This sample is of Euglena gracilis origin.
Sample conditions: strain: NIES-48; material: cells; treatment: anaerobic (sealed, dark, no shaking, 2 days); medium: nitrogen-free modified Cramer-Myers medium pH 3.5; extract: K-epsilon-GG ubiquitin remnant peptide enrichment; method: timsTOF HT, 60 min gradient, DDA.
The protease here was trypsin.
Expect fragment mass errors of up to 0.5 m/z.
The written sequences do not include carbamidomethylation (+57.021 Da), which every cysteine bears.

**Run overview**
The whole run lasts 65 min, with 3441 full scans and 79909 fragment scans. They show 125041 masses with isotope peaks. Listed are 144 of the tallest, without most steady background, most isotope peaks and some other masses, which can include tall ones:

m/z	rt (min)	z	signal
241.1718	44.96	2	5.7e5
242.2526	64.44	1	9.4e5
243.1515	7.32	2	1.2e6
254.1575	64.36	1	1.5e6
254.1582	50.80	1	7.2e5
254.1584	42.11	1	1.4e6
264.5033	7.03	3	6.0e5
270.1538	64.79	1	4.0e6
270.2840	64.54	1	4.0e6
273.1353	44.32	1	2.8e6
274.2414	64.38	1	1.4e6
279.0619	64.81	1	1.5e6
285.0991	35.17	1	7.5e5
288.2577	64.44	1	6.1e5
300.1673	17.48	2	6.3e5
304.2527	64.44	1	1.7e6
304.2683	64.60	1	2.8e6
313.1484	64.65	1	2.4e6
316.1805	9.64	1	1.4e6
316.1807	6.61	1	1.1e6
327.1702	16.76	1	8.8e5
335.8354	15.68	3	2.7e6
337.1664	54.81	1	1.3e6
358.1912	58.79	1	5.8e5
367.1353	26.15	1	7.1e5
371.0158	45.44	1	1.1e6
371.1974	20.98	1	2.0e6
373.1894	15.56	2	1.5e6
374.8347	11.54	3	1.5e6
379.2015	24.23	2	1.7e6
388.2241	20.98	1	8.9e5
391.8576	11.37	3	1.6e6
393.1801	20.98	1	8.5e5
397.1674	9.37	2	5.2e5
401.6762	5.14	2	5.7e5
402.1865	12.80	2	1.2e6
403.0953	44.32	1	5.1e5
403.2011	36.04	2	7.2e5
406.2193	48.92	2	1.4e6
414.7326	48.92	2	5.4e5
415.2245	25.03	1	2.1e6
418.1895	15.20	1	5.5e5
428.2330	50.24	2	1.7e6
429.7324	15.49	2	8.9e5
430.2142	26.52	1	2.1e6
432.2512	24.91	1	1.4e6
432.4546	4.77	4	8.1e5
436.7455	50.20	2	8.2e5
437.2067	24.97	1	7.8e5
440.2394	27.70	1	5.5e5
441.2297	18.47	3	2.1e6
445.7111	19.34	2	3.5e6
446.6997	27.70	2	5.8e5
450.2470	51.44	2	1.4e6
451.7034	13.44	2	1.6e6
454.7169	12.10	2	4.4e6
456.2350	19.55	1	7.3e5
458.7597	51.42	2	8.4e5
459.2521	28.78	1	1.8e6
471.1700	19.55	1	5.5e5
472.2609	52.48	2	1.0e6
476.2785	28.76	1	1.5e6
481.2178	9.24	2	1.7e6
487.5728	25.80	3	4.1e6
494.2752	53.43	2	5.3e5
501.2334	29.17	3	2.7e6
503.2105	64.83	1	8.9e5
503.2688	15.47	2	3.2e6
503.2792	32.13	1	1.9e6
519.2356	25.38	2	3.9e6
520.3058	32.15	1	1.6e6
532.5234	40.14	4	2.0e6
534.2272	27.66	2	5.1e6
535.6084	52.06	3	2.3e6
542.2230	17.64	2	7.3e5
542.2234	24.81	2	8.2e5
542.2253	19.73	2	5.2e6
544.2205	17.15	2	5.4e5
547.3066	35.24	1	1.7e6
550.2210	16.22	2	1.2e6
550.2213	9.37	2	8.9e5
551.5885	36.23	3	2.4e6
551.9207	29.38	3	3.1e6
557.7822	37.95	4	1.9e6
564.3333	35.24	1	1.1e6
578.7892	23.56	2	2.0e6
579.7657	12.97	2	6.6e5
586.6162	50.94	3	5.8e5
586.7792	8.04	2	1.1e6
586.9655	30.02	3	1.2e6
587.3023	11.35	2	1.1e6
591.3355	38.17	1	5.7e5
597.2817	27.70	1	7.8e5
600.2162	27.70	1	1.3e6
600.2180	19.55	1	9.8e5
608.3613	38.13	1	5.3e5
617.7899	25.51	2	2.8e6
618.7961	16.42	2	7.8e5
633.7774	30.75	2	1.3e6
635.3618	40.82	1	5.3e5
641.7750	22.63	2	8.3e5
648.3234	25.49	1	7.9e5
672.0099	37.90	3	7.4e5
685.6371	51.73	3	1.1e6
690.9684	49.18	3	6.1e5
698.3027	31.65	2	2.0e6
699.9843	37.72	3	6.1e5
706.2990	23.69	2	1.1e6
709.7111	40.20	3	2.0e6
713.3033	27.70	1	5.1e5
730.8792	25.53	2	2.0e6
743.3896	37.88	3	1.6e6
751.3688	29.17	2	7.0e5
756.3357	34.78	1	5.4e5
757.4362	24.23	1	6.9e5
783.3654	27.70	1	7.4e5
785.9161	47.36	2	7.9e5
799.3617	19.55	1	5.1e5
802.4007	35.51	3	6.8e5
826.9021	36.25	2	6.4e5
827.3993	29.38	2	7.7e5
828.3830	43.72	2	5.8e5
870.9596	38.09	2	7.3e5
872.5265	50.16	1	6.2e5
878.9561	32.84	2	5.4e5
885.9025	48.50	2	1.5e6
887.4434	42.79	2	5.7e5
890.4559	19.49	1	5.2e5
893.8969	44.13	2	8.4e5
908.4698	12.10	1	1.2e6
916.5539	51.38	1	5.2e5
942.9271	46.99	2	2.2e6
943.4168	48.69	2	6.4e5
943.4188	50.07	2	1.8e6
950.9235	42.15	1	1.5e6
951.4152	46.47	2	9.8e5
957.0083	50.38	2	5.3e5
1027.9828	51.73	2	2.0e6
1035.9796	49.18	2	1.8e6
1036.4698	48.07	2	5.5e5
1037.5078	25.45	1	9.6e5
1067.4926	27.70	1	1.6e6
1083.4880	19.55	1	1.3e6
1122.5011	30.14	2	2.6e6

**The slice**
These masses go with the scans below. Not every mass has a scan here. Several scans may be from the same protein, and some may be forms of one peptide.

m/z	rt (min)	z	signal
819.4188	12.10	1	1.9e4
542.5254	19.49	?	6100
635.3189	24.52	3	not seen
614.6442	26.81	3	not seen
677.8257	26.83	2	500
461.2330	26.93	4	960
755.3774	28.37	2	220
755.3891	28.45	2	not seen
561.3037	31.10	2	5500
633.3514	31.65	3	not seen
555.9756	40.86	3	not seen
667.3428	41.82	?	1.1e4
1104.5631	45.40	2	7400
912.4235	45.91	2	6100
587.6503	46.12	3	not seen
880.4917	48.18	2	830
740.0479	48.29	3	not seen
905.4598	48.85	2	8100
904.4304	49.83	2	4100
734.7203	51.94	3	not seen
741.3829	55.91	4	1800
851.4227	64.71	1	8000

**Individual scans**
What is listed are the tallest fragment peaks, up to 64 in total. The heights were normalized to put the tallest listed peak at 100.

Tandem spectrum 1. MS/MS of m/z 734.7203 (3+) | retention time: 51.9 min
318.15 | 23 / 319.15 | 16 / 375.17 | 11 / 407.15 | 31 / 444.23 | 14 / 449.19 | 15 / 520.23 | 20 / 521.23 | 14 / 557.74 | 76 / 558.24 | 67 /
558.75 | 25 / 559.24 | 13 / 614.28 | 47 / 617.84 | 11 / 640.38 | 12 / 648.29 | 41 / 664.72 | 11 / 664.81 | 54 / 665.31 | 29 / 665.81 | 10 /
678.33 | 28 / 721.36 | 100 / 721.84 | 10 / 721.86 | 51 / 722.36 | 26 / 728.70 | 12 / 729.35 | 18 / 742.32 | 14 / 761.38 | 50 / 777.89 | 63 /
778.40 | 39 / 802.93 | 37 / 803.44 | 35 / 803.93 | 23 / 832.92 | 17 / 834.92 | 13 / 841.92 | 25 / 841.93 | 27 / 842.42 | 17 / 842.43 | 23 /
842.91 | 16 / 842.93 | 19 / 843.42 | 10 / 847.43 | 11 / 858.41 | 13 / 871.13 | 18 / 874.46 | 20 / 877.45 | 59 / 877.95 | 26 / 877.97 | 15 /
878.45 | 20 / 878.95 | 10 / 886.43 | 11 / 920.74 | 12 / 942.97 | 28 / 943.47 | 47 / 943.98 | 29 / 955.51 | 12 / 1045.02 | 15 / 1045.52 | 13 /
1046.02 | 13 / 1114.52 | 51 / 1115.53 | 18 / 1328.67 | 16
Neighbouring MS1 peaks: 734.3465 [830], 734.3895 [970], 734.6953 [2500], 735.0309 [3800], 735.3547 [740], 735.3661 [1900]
Peptide: IGFMAQLITLPQFHTEAER (confidence 0.99)
Matched peaks: 375.17 y3, 742.32 y6, 1114.52 y9, 557.74 y9^2+, 614.28 y10^2+, 1328.67 y11, 664.81 y11^2+, 721.36 y12^2+, 777.89 y13^2+, 841.93 y14^2+, 877.45 y15^2+, 943.47 y16^2+, 678.33 y17^3+, 1045.02 y18^2+, 318.15 b3, 449.19 b4, 520.23 b5, 648.29 b6, 761.38 b7, 874.46 b8, 728.70 prec-18^3+, 1115.53 y9 13C

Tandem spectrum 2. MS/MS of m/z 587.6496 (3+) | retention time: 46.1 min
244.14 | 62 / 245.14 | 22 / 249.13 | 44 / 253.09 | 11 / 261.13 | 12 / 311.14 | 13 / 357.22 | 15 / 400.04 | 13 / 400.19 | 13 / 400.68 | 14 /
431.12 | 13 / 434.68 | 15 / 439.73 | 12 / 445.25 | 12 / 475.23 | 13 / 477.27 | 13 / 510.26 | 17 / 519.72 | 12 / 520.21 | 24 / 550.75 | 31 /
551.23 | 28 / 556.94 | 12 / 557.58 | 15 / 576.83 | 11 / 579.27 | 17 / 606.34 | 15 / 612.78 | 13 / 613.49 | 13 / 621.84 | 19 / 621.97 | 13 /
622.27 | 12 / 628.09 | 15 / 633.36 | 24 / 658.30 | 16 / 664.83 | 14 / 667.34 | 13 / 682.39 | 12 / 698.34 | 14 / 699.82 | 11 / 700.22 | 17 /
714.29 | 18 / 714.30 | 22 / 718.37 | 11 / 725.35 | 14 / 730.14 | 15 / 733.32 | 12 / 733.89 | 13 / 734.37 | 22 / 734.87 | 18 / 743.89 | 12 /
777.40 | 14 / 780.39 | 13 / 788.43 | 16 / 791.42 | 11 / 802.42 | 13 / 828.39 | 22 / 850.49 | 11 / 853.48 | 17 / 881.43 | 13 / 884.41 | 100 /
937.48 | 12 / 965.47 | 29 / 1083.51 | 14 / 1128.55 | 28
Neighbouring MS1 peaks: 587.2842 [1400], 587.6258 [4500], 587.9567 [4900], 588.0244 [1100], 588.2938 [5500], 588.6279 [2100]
Peptide: YLQDHGLGPFLYIPK (confidence 0.99)
Matched peaks: 244.14 y2, 357.22 y3, 633.36 y5, 780.39 y6, 439.73 y7^2+, 714.30 b6, 884.41 b8, 1128.55 b10, 249.13 a2, 520.21 b4 or y4

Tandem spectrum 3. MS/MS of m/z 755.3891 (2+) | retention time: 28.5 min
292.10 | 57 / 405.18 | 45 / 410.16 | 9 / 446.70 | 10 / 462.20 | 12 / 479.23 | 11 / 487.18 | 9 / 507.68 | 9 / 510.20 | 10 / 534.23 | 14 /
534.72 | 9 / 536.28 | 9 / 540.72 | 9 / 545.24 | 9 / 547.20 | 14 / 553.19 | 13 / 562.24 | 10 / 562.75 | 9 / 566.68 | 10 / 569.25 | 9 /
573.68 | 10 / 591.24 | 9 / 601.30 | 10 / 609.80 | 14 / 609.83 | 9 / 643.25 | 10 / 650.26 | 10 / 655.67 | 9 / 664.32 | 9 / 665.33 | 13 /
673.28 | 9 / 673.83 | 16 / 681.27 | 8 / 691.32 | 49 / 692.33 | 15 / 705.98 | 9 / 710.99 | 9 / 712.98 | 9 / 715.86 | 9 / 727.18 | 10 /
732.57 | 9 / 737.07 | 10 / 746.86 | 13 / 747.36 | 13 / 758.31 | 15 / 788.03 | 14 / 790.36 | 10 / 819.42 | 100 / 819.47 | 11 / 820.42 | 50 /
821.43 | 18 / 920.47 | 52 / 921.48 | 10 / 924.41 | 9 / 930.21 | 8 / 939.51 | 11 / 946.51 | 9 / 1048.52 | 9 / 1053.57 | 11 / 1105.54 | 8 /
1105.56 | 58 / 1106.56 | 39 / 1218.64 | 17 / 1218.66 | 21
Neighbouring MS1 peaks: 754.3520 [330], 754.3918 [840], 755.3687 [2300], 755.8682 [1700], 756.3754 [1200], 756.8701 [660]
Peptide: YQIGQTPSTLM[Oxidation]VR (confidence 0.99)
Matched peaks: 534.23 y4, 819.42 y7, 410.16 y7^2+, 920.47 y8, 1048.52 y9, 1105.56 y10, 1218.66 y11, 609.80 y11^2+, 673.83 y12^2+, 292.10 b2, 405.18 b3, 462.20 b4, 691.32 b6, 673.28 b6-18, 562.24 a5, 692.33 b6 13C, 921.48 y8 13C, 1106.56 y10 13C

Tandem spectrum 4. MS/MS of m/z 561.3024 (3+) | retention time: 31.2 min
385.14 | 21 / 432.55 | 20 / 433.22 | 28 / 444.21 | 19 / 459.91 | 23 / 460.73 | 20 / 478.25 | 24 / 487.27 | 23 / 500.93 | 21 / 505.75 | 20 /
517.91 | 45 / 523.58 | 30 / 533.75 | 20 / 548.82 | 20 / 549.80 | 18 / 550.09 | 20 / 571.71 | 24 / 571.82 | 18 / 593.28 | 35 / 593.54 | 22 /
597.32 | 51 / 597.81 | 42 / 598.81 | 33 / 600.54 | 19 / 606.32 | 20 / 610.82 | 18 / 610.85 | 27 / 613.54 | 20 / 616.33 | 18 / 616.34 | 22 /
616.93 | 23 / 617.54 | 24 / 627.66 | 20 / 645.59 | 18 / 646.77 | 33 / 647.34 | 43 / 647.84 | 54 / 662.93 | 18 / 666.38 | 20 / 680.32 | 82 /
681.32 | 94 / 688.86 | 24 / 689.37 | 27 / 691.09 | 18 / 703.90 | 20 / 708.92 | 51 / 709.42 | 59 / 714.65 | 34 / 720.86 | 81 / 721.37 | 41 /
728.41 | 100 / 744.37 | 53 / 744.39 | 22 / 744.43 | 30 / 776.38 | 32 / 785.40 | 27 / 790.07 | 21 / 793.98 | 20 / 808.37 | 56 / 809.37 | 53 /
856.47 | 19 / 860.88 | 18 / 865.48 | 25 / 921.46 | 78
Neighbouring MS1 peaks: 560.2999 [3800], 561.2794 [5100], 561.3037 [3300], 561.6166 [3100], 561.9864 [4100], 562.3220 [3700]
Peptide: IQM[Oxidation]VDTIHQLQALR (confidence 0.99)
Matched peaks: 487.27 y4, 600.54 y5, 728.41 y6, 865.48 y7, 433.22 y7^2+, 597.81 y10^2+, 647.84 y11^2+, 720.86 y12^2+

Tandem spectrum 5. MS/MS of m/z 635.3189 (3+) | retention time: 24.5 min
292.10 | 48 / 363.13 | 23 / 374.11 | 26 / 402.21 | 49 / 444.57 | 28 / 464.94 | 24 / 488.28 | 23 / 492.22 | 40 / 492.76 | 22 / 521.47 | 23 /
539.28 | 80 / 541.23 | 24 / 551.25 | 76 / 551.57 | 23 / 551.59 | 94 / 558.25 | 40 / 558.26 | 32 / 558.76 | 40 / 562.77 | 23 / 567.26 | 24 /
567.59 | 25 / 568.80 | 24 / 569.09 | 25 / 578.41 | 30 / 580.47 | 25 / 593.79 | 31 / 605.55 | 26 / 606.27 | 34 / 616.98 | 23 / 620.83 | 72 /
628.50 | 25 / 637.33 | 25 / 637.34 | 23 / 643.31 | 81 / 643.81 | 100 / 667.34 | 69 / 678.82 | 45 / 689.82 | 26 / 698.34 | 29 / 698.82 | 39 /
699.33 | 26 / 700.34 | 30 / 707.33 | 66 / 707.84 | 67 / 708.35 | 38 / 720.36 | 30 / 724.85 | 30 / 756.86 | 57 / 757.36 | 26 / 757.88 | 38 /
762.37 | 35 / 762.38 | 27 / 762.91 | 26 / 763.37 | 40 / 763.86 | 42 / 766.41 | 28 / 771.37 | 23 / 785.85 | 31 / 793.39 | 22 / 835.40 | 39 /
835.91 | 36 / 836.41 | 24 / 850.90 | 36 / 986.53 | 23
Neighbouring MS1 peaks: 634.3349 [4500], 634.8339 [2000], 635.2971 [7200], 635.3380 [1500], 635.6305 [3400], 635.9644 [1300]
Peptide: AYQQQGIEGYVQHVQR (confidence 0.99)
Matched peaks: 402.21 y3, 539.28 y4, 667.34 y5, 766.41 y6, 986.53 y8, 558.25 y9^2+, 643.81 y11^2+, 707.84 y12^2+, 835.40 y14^2+, 363.13 b3, 488.28 b9^2+, 771.37 y13^2+ or b7-18

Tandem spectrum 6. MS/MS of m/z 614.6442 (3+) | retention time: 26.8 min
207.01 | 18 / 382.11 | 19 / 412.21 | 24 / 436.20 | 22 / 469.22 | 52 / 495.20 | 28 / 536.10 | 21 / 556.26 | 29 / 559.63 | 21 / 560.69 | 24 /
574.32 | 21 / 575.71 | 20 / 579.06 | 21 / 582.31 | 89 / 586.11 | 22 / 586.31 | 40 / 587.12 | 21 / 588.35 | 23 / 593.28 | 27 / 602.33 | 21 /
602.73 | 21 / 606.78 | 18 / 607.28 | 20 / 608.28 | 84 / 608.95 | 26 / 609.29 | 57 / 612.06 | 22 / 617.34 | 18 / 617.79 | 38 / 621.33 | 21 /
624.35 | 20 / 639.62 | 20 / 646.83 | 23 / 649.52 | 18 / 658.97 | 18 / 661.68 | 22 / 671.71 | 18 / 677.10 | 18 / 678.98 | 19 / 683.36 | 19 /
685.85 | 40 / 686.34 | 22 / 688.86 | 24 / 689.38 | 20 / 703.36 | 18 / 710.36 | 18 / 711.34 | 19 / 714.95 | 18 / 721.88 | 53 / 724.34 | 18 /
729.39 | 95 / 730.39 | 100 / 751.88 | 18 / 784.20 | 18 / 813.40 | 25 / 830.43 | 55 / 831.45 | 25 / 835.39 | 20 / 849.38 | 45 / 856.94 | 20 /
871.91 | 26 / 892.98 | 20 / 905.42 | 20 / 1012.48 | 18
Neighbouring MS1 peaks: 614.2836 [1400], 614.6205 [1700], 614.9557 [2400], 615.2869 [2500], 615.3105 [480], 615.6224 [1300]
Peptide: VEEHLPSGYTFLGHQK (confidence 0.99)
Matched peaks: 412.21 y3, 469.22 y4, 582.31 y5, 729.39 y6, 830.43 y7, 617.79 y11^2+, 871.91 y15^2+, 495.20 b4, 608.28 b5, 849.38 b8, 1012.48 b9, 711.34 y6-18, 813.40 y7-17, 831.45 y7 13C

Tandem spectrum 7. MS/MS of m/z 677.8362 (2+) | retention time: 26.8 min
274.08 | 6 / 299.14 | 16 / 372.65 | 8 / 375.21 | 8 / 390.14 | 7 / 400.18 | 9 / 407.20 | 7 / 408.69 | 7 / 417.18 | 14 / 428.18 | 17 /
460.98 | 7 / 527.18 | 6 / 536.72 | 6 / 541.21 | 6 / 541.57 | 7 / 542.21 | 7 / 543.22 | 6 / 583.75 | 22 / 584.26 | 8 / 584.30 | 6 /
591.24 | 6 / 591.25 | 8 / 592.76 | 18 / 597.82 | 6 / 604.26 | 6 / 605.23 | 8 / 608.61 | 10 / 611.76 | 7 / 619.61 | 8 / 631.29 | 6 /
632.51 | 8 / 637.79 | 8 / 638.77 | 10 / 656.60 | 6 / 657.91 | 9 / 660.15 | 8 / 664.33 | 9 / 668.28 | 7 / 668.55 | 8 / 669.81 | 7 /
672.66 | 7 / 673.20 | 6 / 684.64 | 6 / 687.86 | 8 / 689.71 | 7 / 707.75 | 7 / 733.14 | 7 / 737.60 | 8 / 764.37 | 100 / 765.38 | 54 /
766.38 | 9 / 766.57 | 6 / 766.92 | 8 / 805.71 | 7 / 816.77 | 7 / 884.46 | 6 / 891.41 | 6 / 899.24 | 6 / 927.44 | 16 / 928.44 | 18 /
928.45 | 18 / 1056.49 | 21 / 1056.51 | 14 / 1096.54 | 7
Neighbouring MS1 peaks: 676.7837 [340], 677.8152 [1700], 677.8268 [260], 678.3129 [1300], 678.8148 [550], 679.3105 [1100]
Peptide: GLQEYPEYISR (confidence 0.99)
Matched peaks: 375.21 y3, 764.37 y6, 927.44 y7, 1056.49 y8, 592.76 y9^2+, 299.14 b3, 428.18 b4, 591.25 b5, 583.75 y9-18^2+, 400.18 a4, 765.38 y6 13C

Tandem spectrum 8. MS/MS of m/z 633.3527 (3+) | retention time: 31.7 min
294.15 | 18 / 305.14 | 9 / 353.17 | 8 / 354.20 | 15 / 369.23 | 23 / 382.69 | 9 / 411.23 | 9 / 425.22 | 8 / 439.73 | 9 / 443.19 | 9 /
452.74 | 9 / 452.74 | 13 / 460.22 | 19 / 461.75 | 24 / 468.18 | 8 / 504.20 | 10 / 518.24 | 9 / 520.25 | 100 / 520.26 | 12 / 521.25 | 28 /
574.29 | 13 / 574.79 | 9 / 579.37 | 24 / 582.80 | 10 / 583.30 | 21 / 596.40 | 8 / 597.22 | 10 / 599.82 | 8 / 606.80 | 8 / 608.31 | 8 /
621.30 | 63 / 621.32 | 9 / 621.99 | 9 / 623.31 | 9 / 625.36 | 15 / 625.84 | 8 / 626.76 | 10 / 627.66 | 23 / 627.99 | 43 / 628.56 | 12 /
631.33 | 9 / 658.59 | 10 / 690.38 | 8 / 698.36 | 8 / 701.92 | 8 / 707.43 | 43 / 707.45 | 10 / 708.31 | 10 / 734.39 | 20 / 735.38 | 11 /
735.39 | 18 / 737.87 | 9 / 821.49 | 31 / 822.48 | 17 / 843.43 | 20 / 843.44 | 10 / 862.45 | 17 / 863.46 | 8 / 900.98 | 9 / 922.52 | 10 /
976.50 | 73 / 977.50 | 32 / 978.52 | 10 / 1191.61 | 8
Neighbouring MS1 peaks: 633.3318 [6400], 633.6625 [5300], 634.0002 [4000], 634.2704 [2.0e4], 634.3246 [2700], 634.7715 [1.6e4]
Peptide: VLRPLQNTGGQLTPEFK (confidence 0.99)
Matched peaks: 294.15 y2, 520.25 y4, 621.30 y5, 734.39 y6, 862.45 y7, 460.22 y8^2+, 976.50 y9, 1191.61 y11, 596.40 y11^2+, 843.43 y15^2+, 369.23 b3, 579.37 b5, 707.43 b6, 354.20 b6^2+, 821.49 b7, 411.23 b7^2+, 922.52 b8, 461.75 b8^2+, 583.30 b11^2+, 452.74 b8-18^2+, 627.66 prec-18^3+, 735.38 y6 13C, 822.48 b7 13C, 863.46 y7 13C, 977.50 y9 13C

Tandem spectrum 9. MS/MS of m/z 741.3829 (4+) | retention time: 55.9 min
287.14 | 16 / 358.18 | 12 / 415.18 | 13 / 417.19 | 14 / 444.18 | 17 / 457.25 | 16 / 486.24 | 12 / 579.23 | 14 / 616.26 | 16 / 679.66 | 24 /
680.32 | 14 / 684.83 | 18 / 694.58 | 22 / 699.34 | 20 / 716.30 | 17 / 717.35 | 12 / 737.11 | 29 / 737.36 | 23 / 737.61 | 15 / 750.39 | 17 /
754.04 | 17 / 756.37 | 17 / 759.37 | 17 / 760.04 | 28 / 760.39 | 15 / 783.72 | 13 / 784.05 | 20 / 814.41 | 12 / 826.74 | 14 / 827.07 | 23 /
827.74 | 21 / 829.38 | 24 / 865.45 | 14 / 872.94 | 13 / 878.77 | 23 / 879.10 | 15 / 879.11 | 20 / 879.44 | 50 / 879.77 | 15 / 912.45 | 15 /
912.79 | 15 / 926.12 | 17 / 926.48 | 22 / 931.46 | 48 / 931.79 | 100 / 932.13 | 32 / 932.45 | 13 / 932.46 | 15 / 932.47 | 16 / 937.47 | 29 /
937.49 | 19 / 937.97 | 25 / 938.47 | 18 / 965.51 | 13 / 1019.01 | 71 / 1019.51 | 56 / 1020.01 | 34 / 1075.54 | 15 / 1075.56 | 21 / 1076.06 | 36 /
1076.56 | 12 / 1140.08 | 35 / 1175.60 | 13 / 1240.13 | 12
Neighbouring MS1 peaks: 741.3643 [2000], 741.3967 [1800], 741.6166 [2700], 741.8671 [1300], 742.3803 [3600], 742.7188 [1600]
Peptide: AVGTGVEAQLYENLFAKASAILHDSTEK (confidence 0.99)
Matched peaks: 579.23 y5, 716.30 y6, 829.38 y7, 759.37 y14^2+, 937.47 y17^2+, 1019.01 y18^2+, 1076.06 y19^2+, 1140.08 y20^2+, 1175.60 y21^2+, 784.05 y21^3+, 879.11 y24^3+, 912.79 y25^3+, 926.48 b10, 932.13 b18^2+, 699.34 y6-17, 737.11 prec-18^4+

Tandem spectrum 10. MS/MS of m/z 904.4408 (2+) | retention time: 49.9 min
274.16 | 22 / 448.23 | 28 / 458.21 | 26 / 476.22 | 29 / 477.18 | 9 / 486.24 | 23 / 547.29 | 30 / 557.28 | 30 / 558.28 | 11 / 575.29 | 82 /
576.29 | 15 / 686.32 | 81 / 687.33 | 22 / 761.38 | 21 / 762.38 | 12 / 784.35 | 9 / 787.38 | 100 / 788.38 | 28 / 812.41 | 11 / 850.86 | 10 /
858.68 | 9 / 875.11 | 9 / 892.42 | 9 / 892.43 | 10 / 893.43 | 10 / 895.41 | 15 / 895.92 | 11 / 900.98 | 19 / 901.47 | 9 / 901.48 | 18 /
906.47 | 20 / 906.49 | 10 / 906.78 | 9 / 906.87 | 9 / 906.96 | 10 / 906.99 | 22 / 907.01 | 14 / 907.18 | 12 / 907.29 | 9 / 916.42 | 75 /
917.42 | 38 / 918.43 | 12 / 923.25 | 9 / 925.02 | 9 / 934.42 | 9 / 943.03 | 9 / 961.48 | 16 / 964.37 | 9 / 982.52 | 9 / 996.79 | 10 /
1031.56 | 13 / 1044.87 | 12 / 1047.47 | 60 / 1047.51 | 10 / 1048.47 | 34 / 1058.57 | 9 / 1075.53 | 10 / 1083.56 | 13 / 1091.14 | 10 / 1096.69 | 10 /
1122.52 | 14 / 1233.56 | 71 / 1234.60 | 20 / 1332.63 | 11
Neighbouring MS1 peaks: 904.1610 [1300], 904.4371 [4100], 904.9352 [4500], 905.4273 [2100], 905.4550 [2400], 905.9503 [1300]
Peptide: GLASFVWMETPDAEVR (confidence 0.99)
Matched peaks: 274.16 y2, 686.32 y6, 787.38 y7, 916.42 y8, 1047.47 y9, 1233.56 y10, 1332.63 y11, 476.22 b5, 575.29 b6, 761.38 b7, 892.43 b8, 1122.52 b10, 458.21 b5-18, 557.28 b6-18, 448.23 a5, 547.29 a6, 895.41 prec-18^2+, 477.18 b5 13C, 558.28 b6-18 13C, 576.29 b6 13C, 687.33 y6 13C, 762.38 b7 13C, 788.38 y7 13C, 917.42 y8 13C, 1234.60 y10 13C

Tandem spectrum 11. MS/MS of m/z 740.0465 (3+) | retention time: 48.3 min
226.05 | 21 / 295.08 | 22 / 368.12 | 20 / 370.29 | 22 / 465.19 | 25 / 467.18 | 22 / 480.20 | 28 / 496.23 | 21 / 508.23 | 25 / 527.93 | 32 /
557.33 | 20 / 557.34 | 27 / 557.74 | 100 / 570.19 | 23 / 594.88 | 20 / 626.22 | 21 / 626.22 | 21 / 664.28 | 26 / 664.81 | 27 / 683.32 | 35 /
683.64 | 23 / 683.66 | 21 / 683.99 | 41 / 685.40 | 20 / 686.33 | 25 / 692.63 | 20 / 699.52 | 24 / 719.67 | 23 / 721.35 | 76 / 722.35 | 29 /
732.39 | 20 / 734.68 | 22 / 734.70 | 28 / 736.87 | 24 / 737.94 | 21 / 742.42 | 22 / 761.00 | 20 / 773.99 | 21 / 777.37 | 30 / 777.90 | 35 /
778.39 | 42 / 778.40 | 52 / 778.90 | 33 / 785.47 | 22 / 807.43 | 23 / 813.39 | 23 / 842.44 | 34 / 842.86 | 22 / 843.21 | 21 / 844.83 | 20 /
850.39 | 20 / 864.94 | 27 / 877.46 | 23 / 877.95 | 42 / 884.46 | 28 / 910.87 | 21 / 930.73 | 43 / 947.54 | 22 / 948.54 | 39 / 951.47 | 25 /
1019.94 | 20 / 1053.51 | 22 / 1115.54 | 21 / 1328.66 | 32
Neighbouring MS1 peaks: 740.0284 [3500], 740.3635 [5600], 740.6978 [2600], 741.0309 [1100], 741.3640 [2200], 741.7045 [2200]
Against scan 1, this peptide measures about 15.98 Da heavier. Shared peaks include that scan's y6, y9^2+, y11, y11^2+ and y12^2+. Moved by the same mass, divided by the ion's charge: scan 1's b4 to 465.19, b6 to 664.28, b7 to 777.37, y16^2+ to 951.47, y17^3+ to 683.32.
Peptide: IGFM[Oxidation]AQLITLPQFHTEAER (confidence 0.99)
Matched peaks: 742.42 y6, 557.74 y9^2+, 1328.66 y11, 664.81 y11^2+, 721.35 y12^2+, 778.40 y13^2+, 842.44 y14^2+, 877.95 y15^2+, 951.47 y16^2+, 683.32 y17^3+, 1053.51 y18^2+, 465.19 b4, 664.28 b6, 777.37 b7, 496.23 b9^2+, 807.43 b14^2+, 508.23 a5

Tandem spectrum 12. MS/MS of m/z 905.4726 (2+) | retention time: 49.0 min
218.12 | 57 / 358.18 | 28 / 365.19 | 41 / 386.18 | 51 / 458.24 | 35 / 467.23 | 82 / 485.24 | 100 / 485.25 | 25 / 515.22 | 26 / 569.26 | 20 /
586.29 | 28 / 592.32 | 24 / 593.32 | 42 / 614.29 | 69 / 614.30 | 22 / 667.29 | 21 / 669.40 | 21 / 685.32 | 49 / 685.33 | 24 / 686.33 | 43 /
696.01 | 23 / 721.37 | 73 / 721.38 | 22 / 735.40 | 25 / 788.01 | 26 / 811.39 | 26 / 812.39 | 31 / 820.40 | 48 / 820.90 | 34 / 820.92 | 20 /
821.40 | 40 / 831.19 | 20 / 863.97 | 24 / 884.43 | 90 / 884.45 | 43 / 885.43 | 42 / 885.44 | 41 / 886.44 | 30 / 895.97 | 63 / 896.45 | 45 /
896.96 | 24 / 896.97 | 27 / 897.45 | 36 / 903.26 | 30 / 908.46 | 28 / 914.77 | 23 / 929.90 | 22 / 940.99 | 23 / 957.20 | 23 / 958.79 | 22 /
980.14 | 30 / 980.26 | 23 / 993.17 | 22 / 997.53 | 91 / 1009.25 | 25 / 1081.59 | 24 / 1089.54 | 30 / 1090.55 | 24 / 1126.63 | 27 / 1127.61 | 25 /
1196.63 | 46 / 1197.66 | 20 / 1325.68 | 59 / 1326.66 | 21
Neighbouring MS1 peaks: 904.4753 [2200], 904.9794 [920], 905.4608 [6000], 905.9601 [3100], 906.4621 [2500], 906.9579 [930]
Peptide: AVGTGVEAQLYENLFAK (confidence 0.99)
Matched peaks: 218.12 y2, 365.19 y3, 592.32 y5, 721.37 y6, 884.43 y7, 997.53 y8, 1196.63 y10, 1325.68 y11, 820.40 y15^2+, 386.18 b5, 485.24 b6, 614.29 b7, 685.32 b8, 1089.54 b11, 811.39 y15-18^2+, 467.23 b6-18, 667.29 b8-18, 908.46 b10-18, 358.18 a5, 586.29 a7, 896.45 prec-18^2+, 1090.55 b11 13C, 1197.66 y10 13C, 1326.66 y11 13C

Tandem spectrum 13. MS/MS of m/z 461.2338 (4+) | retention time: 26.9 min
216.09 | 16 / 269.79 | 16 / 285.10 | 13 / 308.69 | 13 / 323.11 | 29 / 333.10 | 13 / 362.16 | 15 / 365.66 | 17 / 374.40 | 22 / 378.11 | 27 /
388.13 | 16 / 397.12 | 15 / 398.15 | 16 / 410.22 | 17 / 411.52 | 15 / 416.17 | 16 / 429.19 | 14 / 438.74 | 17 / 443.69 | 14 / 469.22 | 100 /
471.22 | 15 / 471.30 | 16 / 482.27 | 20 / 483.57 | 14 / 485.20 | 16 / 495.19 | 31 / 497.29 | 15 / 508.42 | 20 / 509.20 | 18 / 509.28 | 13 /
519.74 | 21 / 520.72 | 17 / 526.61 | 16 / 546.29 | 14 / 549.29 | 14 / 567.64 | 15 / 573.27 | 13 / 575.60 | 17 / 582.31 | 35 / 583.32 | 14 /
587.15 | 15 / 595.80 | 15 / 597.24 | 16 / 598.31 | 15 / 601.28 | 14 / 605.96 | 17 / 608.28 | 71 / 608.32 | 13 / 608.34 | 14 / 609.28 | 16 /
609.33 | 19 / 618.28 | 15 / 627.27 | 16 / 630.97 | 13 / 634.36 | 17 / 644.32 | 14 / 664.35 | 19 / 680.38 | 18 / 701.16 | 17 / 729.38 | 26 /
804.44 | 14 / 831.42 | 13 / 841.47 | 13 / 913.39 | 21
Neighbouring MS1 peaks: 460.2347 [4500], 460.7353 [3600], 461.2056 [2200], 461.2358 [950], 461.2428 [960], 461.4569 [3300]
The same neutral mass as scan 6, in a different charge state and at about the same time. The peaks in common include that scan's b4, b5, y4, y5 and y6.
Peptide: VEEHLPSGYTFLGHQK (confidence 0.99)
Matched peaks: 469.22 y4, 582.31 y5, 729.38 y6, 497.29 y8^2+, 495.19 b4, 608.28 b5, 630.97 b11^2+, 831.42 b8-18, 583.32 y5 13C

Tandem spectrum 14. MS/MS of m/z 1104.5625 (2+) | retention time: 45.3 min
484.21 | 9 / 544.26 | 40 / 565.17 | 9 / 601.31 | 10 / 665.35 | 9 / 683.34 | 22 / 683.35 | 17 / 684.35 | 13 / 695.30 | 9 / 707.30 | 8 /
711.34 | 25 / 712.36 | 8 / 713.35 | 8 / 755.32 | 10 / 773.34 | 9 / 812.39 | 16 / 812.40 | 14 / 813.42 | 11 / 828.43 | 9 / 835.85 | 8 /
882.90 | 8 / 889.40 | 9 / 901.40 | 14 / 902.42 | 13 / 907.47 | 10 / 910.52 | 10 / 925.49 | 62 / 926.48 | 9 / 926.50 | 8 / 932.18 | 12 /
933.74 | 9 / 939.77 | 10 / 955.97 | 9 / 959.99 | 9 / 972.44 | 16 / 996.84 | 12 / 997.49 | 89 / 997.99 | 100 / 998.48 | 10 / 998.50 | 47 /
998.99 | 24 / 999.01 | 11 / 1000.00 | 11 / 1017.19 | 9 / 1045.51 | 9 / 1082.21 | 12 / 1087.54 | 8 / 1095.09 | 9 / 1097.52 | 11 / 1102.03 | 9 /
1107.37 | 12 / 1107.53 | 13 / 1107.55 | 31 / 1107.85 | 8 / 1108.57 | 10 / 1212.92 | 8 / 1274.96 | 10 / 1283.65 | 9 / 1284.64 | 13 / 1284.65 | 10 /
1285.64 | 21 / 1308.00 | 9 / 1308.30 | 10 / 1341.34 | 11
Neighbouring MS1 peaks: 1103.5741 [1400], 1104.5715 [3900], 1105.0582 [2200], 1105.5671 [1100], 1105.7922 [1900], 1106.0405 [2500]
Peptide: TLPSGQVELPTLAGANDPNWK (confidence 0.90)
Matched peaks: 544.26 y4, 773.34 y6, 901.40 y8, 972.44 y9, 1283.65 y12, 997.99 y19^2+, 683.34 b7, 812.39 b8, 925.49 b9, 755.32 y6-18, 665.35 b7-18, 907.47 b9-18, 926.48 b9 13C

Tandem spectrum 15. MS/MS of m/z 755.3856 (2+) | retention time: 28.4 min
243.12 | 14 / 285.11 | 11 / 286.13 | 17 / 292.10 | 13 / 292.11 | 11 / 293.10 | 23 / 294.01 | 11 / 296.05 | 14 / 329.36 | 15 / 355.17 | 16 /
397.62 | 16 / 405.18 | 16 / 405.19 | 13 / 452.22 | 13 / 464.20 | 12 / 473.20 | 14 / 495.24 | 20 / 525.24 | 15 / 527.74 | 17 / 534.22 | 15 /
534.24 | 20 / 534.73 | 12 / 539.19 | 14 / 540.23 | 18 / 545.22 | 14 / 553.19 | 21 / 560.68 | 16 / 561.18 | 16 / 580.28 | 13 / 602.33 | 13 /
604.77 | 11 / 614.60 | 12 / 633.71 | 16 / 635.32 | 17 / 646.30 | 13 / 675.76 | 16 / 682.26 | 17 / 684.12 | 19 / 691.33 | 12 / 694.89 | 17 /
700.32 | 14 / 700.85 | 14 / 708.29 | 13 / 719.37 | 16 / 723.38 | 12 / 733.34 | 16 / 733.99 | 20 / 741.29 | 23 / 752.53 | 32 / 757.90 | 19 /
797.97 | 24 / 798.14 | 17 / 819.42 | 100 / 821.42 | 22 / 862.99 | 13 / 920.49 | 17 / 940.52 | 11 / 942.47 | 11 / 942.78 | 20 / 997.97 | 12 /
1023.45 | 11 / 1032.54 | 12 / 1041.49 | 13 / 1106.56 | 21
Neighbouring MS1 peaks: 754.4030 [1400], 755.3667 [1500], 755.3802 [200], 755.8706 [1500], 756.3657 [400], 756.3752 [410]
The same precursor as scan 3 and at about the same time. Recurring here: that scan's b2, b3, b6, y4, y7 and y8.
Peptide: YQIGQTPSTLM[Oxidation]VR (confidence 0.99)
Matched peaks: 534.24 y4, 635.32 y5, 819.42 y7, 920.49 y8, 292.10 b2, 405.18 b3, 691.33 b6

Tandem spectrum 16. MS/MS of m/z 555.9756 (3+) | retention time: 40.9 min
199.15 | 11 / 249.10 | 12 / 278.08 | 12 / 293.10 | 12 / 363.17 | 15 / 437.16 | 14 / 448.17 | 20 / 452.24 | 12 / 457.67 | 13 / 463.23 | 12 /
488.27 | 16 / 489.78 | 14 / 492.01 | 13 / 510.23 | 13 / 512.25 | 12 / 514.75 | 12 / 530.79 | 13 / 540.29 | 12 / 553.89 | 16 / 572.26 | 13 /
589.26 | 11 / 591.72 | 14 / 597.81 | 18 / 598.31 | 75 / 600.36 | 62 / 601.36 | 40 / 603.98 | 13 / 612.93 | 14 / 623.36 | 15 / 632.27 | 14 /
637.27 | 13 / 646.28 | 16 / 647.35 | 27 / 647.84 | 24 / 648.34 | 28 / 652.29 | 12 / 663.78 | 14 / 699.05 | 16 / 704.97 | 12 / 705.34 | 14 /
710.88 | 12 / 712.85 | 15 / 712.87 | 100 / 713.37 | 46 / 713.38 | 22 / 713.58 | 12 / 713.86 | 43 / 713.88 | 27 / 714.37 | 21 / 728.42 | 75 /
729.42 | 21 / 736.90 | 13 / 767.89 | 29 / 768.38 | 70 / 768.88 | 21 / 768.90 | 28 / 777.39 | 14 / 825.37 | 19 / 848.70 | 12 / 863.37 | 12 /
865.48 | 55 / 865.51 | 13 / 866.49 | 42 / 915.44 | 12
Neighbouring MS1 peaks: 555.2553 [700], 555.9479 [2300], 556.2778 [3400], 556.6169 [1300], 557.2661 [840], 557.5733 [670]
Against scan 4, this peptide measures about 15.98 Da lighter. Recurring here: that scan's y5, y6, y7 and y11^2+. Shifted by that mass, divided by the ion's charge: scan 4's y12^2+ to 712.87.
Peptide: IQMVDTIHQLQALR (confidence 0.99)
Matched peaks: 600.36 y5, 728.42 y6, 865.48 y7, 489.78 y8^2+, 540.29 y9^2+, 598.31 y10^2+, 647.35 y11^2+, 712.87 y12^2+, 729.42 y6 13C

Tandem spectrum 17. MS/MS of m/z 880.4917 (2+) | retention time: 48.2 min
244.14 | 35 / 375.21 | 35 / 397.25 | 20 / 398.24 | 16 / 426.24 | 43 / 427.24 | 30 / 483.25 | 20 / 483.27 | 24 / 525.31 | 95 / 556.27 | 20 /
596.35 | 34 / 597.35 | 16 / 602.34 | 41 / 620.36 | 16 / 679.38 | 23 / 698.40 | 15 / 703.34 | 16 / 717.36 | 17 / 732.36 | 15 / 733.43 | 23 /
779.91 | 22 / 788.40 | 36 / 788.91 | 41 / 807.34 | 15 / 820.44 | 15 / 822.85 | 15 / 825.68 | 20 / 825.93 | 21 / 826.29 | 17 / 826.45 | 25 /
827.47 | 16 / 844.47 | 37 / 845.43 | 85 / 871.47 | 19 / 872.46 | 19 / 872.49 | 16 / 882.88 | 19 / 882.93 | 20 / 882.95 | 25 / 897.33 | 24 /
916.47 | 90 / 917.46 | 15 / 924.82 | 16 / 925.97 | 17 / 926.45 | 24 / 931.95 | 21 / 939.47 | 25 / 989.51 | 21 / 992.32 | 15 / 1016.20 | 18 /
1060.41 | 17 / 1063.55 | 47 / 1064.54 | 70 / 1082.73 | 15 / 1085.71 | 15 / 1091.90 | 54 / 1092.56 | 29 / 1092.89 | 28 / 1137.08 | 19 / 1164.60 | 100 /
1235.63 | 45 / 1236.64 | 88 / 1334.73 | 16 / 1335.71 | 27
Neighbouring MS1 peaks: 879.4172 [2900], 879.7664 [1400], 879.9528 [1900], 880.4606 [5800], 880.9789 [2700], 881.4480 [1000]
Peptide: LALQVATFAQDNLISR (confidence 0.99)
Matched peaks: 375.21 y3, 602.34 y5, 717.36 y6, 845.43 y7, 916.47 y8, 1063.55 y9, 1164.60 y10, 1235.63 y11, 1334.73 y12, 788.91 y14^2+, 426.24 b4, 525.31 b5, 596.35 b6, 844.47 b8, 244.14 y2-18, 679.38 b7-18, 826.45 b8-18, 871.47 prec-18^2+, 597.35 b6 13C, 917.46 y8 13C

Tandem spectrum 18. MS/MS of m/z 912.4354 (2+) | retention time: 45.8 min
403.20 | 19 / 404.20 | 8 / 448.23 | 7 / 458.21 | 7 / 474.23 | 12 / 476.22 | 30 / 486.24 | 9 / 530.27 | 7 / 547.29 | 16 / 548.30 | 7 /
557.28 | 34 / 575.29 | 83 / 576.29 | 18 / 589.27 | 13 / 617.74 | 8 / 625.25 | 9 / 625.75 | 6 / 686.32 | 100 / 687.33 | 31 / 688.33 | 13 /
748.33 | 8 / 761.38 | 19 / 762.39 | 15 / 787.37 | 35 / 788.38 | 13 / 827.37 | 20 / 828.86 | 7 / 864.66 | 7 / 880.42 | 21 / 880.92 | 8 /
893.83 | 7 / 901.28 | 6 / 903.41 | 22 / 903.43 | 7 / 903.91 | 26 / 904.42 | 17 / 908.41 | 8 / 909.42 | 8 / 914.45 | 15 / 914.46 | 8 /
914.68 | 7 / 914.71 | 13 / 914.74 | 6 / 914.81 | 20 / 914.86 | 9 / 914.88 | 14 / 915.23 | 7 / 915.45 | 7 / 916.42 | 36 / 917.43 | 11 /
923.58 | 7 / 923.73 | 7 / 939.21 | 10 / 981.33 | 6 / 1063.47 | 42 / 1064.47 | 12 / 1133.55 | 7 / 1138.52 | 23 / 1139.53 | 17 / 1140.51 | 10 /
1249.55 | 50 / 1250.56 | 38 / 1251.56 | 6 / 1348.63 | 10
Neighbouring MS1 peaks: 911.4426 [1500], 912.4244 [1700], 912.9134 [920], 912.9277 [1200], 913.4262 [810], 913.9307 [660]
Against scan 10, the neutral mass is about 15.99 Da heavier. The peaks in common include scan 10's b5, b6, b7, y6, y7 and y8. Moved by the same mass: that scan's b8 to 908.41, b10 to 1138.52, y9 to 1063.47, y10 to 1249.55, y11 to 1348.63.
Peptide: GLASFVWM[Oxidation]ETPDAEVR (confidence 0.99)
Matched peaks: 403.20 y3, 474.23 y4, 589.27 y5, 686.32 y6, 787.37 y7, 916.42 y8, 1063.47 y9, 1249.55 y10, 625.25 y10^2+, 1348.63 y11, 748.33 y12^2+, 827.37 y14^2+, 476.22 b5, 575.29 b6, 761.38 b7, 908.41 b8, 1138.52 b10, 458.21 b5-18, 557.28 b6-18, 448.23 a5, 547.29 a6, 880.42 a8, 903.41 prec-18^2+, 576.29 b6 13C, 687.33 y6 13C, 788.38 y7 13C, 917.43 y8 13C, 1064.47 y9 13C, 1139.53 b10 13C, 1250.56 y10 13C

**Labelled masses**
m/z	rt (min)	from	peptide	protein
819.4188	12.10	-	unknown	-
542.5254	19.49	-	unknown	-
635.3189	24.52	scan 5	AYQQQGIEGYVQHVQR	MS-ICL
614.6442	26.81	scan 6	VEEHLPSGYTFLGHQK	MS-ICL
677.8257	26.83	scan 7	GLQEYPEYISR	MS-ICL
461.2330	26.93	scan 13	VEEHLPSGYTFLGHQK	MS-ICL
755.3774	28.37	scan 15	YQIGQTPSTLM[Oxidation]VR	MS-ICL
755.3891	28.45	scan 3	YQIGQTPSTLM[Oxidation]VR	MS-ICL
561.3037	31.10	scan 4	IQM[Oxidation]VDTIHQLQALR	MS-ICL
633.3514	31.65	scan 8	VLRPLQNTGGQLTPEFK	MS-ICL
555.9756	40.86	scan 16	IQMVDTIHQLQALR	MS-ICL
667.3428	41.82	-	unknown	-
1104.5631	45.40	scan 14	TLPSGQVELPTLAGANDPNWK	MS-ICL
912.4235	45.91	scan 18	GLASFVWM[Oxidation]ETPDAEVR	MS-ICL
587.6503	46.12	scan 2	YLQDHGLGPFLYIPK	MS-ICL
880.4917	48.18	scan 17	LALQVATFAQDNLISR	MS-ICL
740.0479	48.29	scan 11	IGFM[Oxidation]AQLITLPQFHTEAER	MS-ICL
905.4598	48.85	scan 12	AVGTGVEAQLYENLFAK	MS-ICL
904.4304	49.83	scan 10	GLASFVWMETPDAEVR	MS-ICL
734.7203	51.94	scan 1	IGFMAQLITLPQFHTEAER	MS-ICL
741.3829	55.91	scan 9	AVGTGVEAQLYENLFAKASAILHDSTEK	MS-ICL
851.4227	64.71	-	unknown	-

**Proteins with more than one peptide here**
- Scans 1, 2, 3, 4, 5, 6, 7, 8, 9, 10, 11, 12, 13, 14, 15, 16, 17 and 18: 13 peptides of malate synthase (MS-ICL, Q8LPA6, Euglena gracilis). These scans cover residues 75-95, 175-187, 223-237, 539-549, 569-585, 696-709, 891-906, 949-964, 1078-1096 and 1103-1162 of its 1165 residues.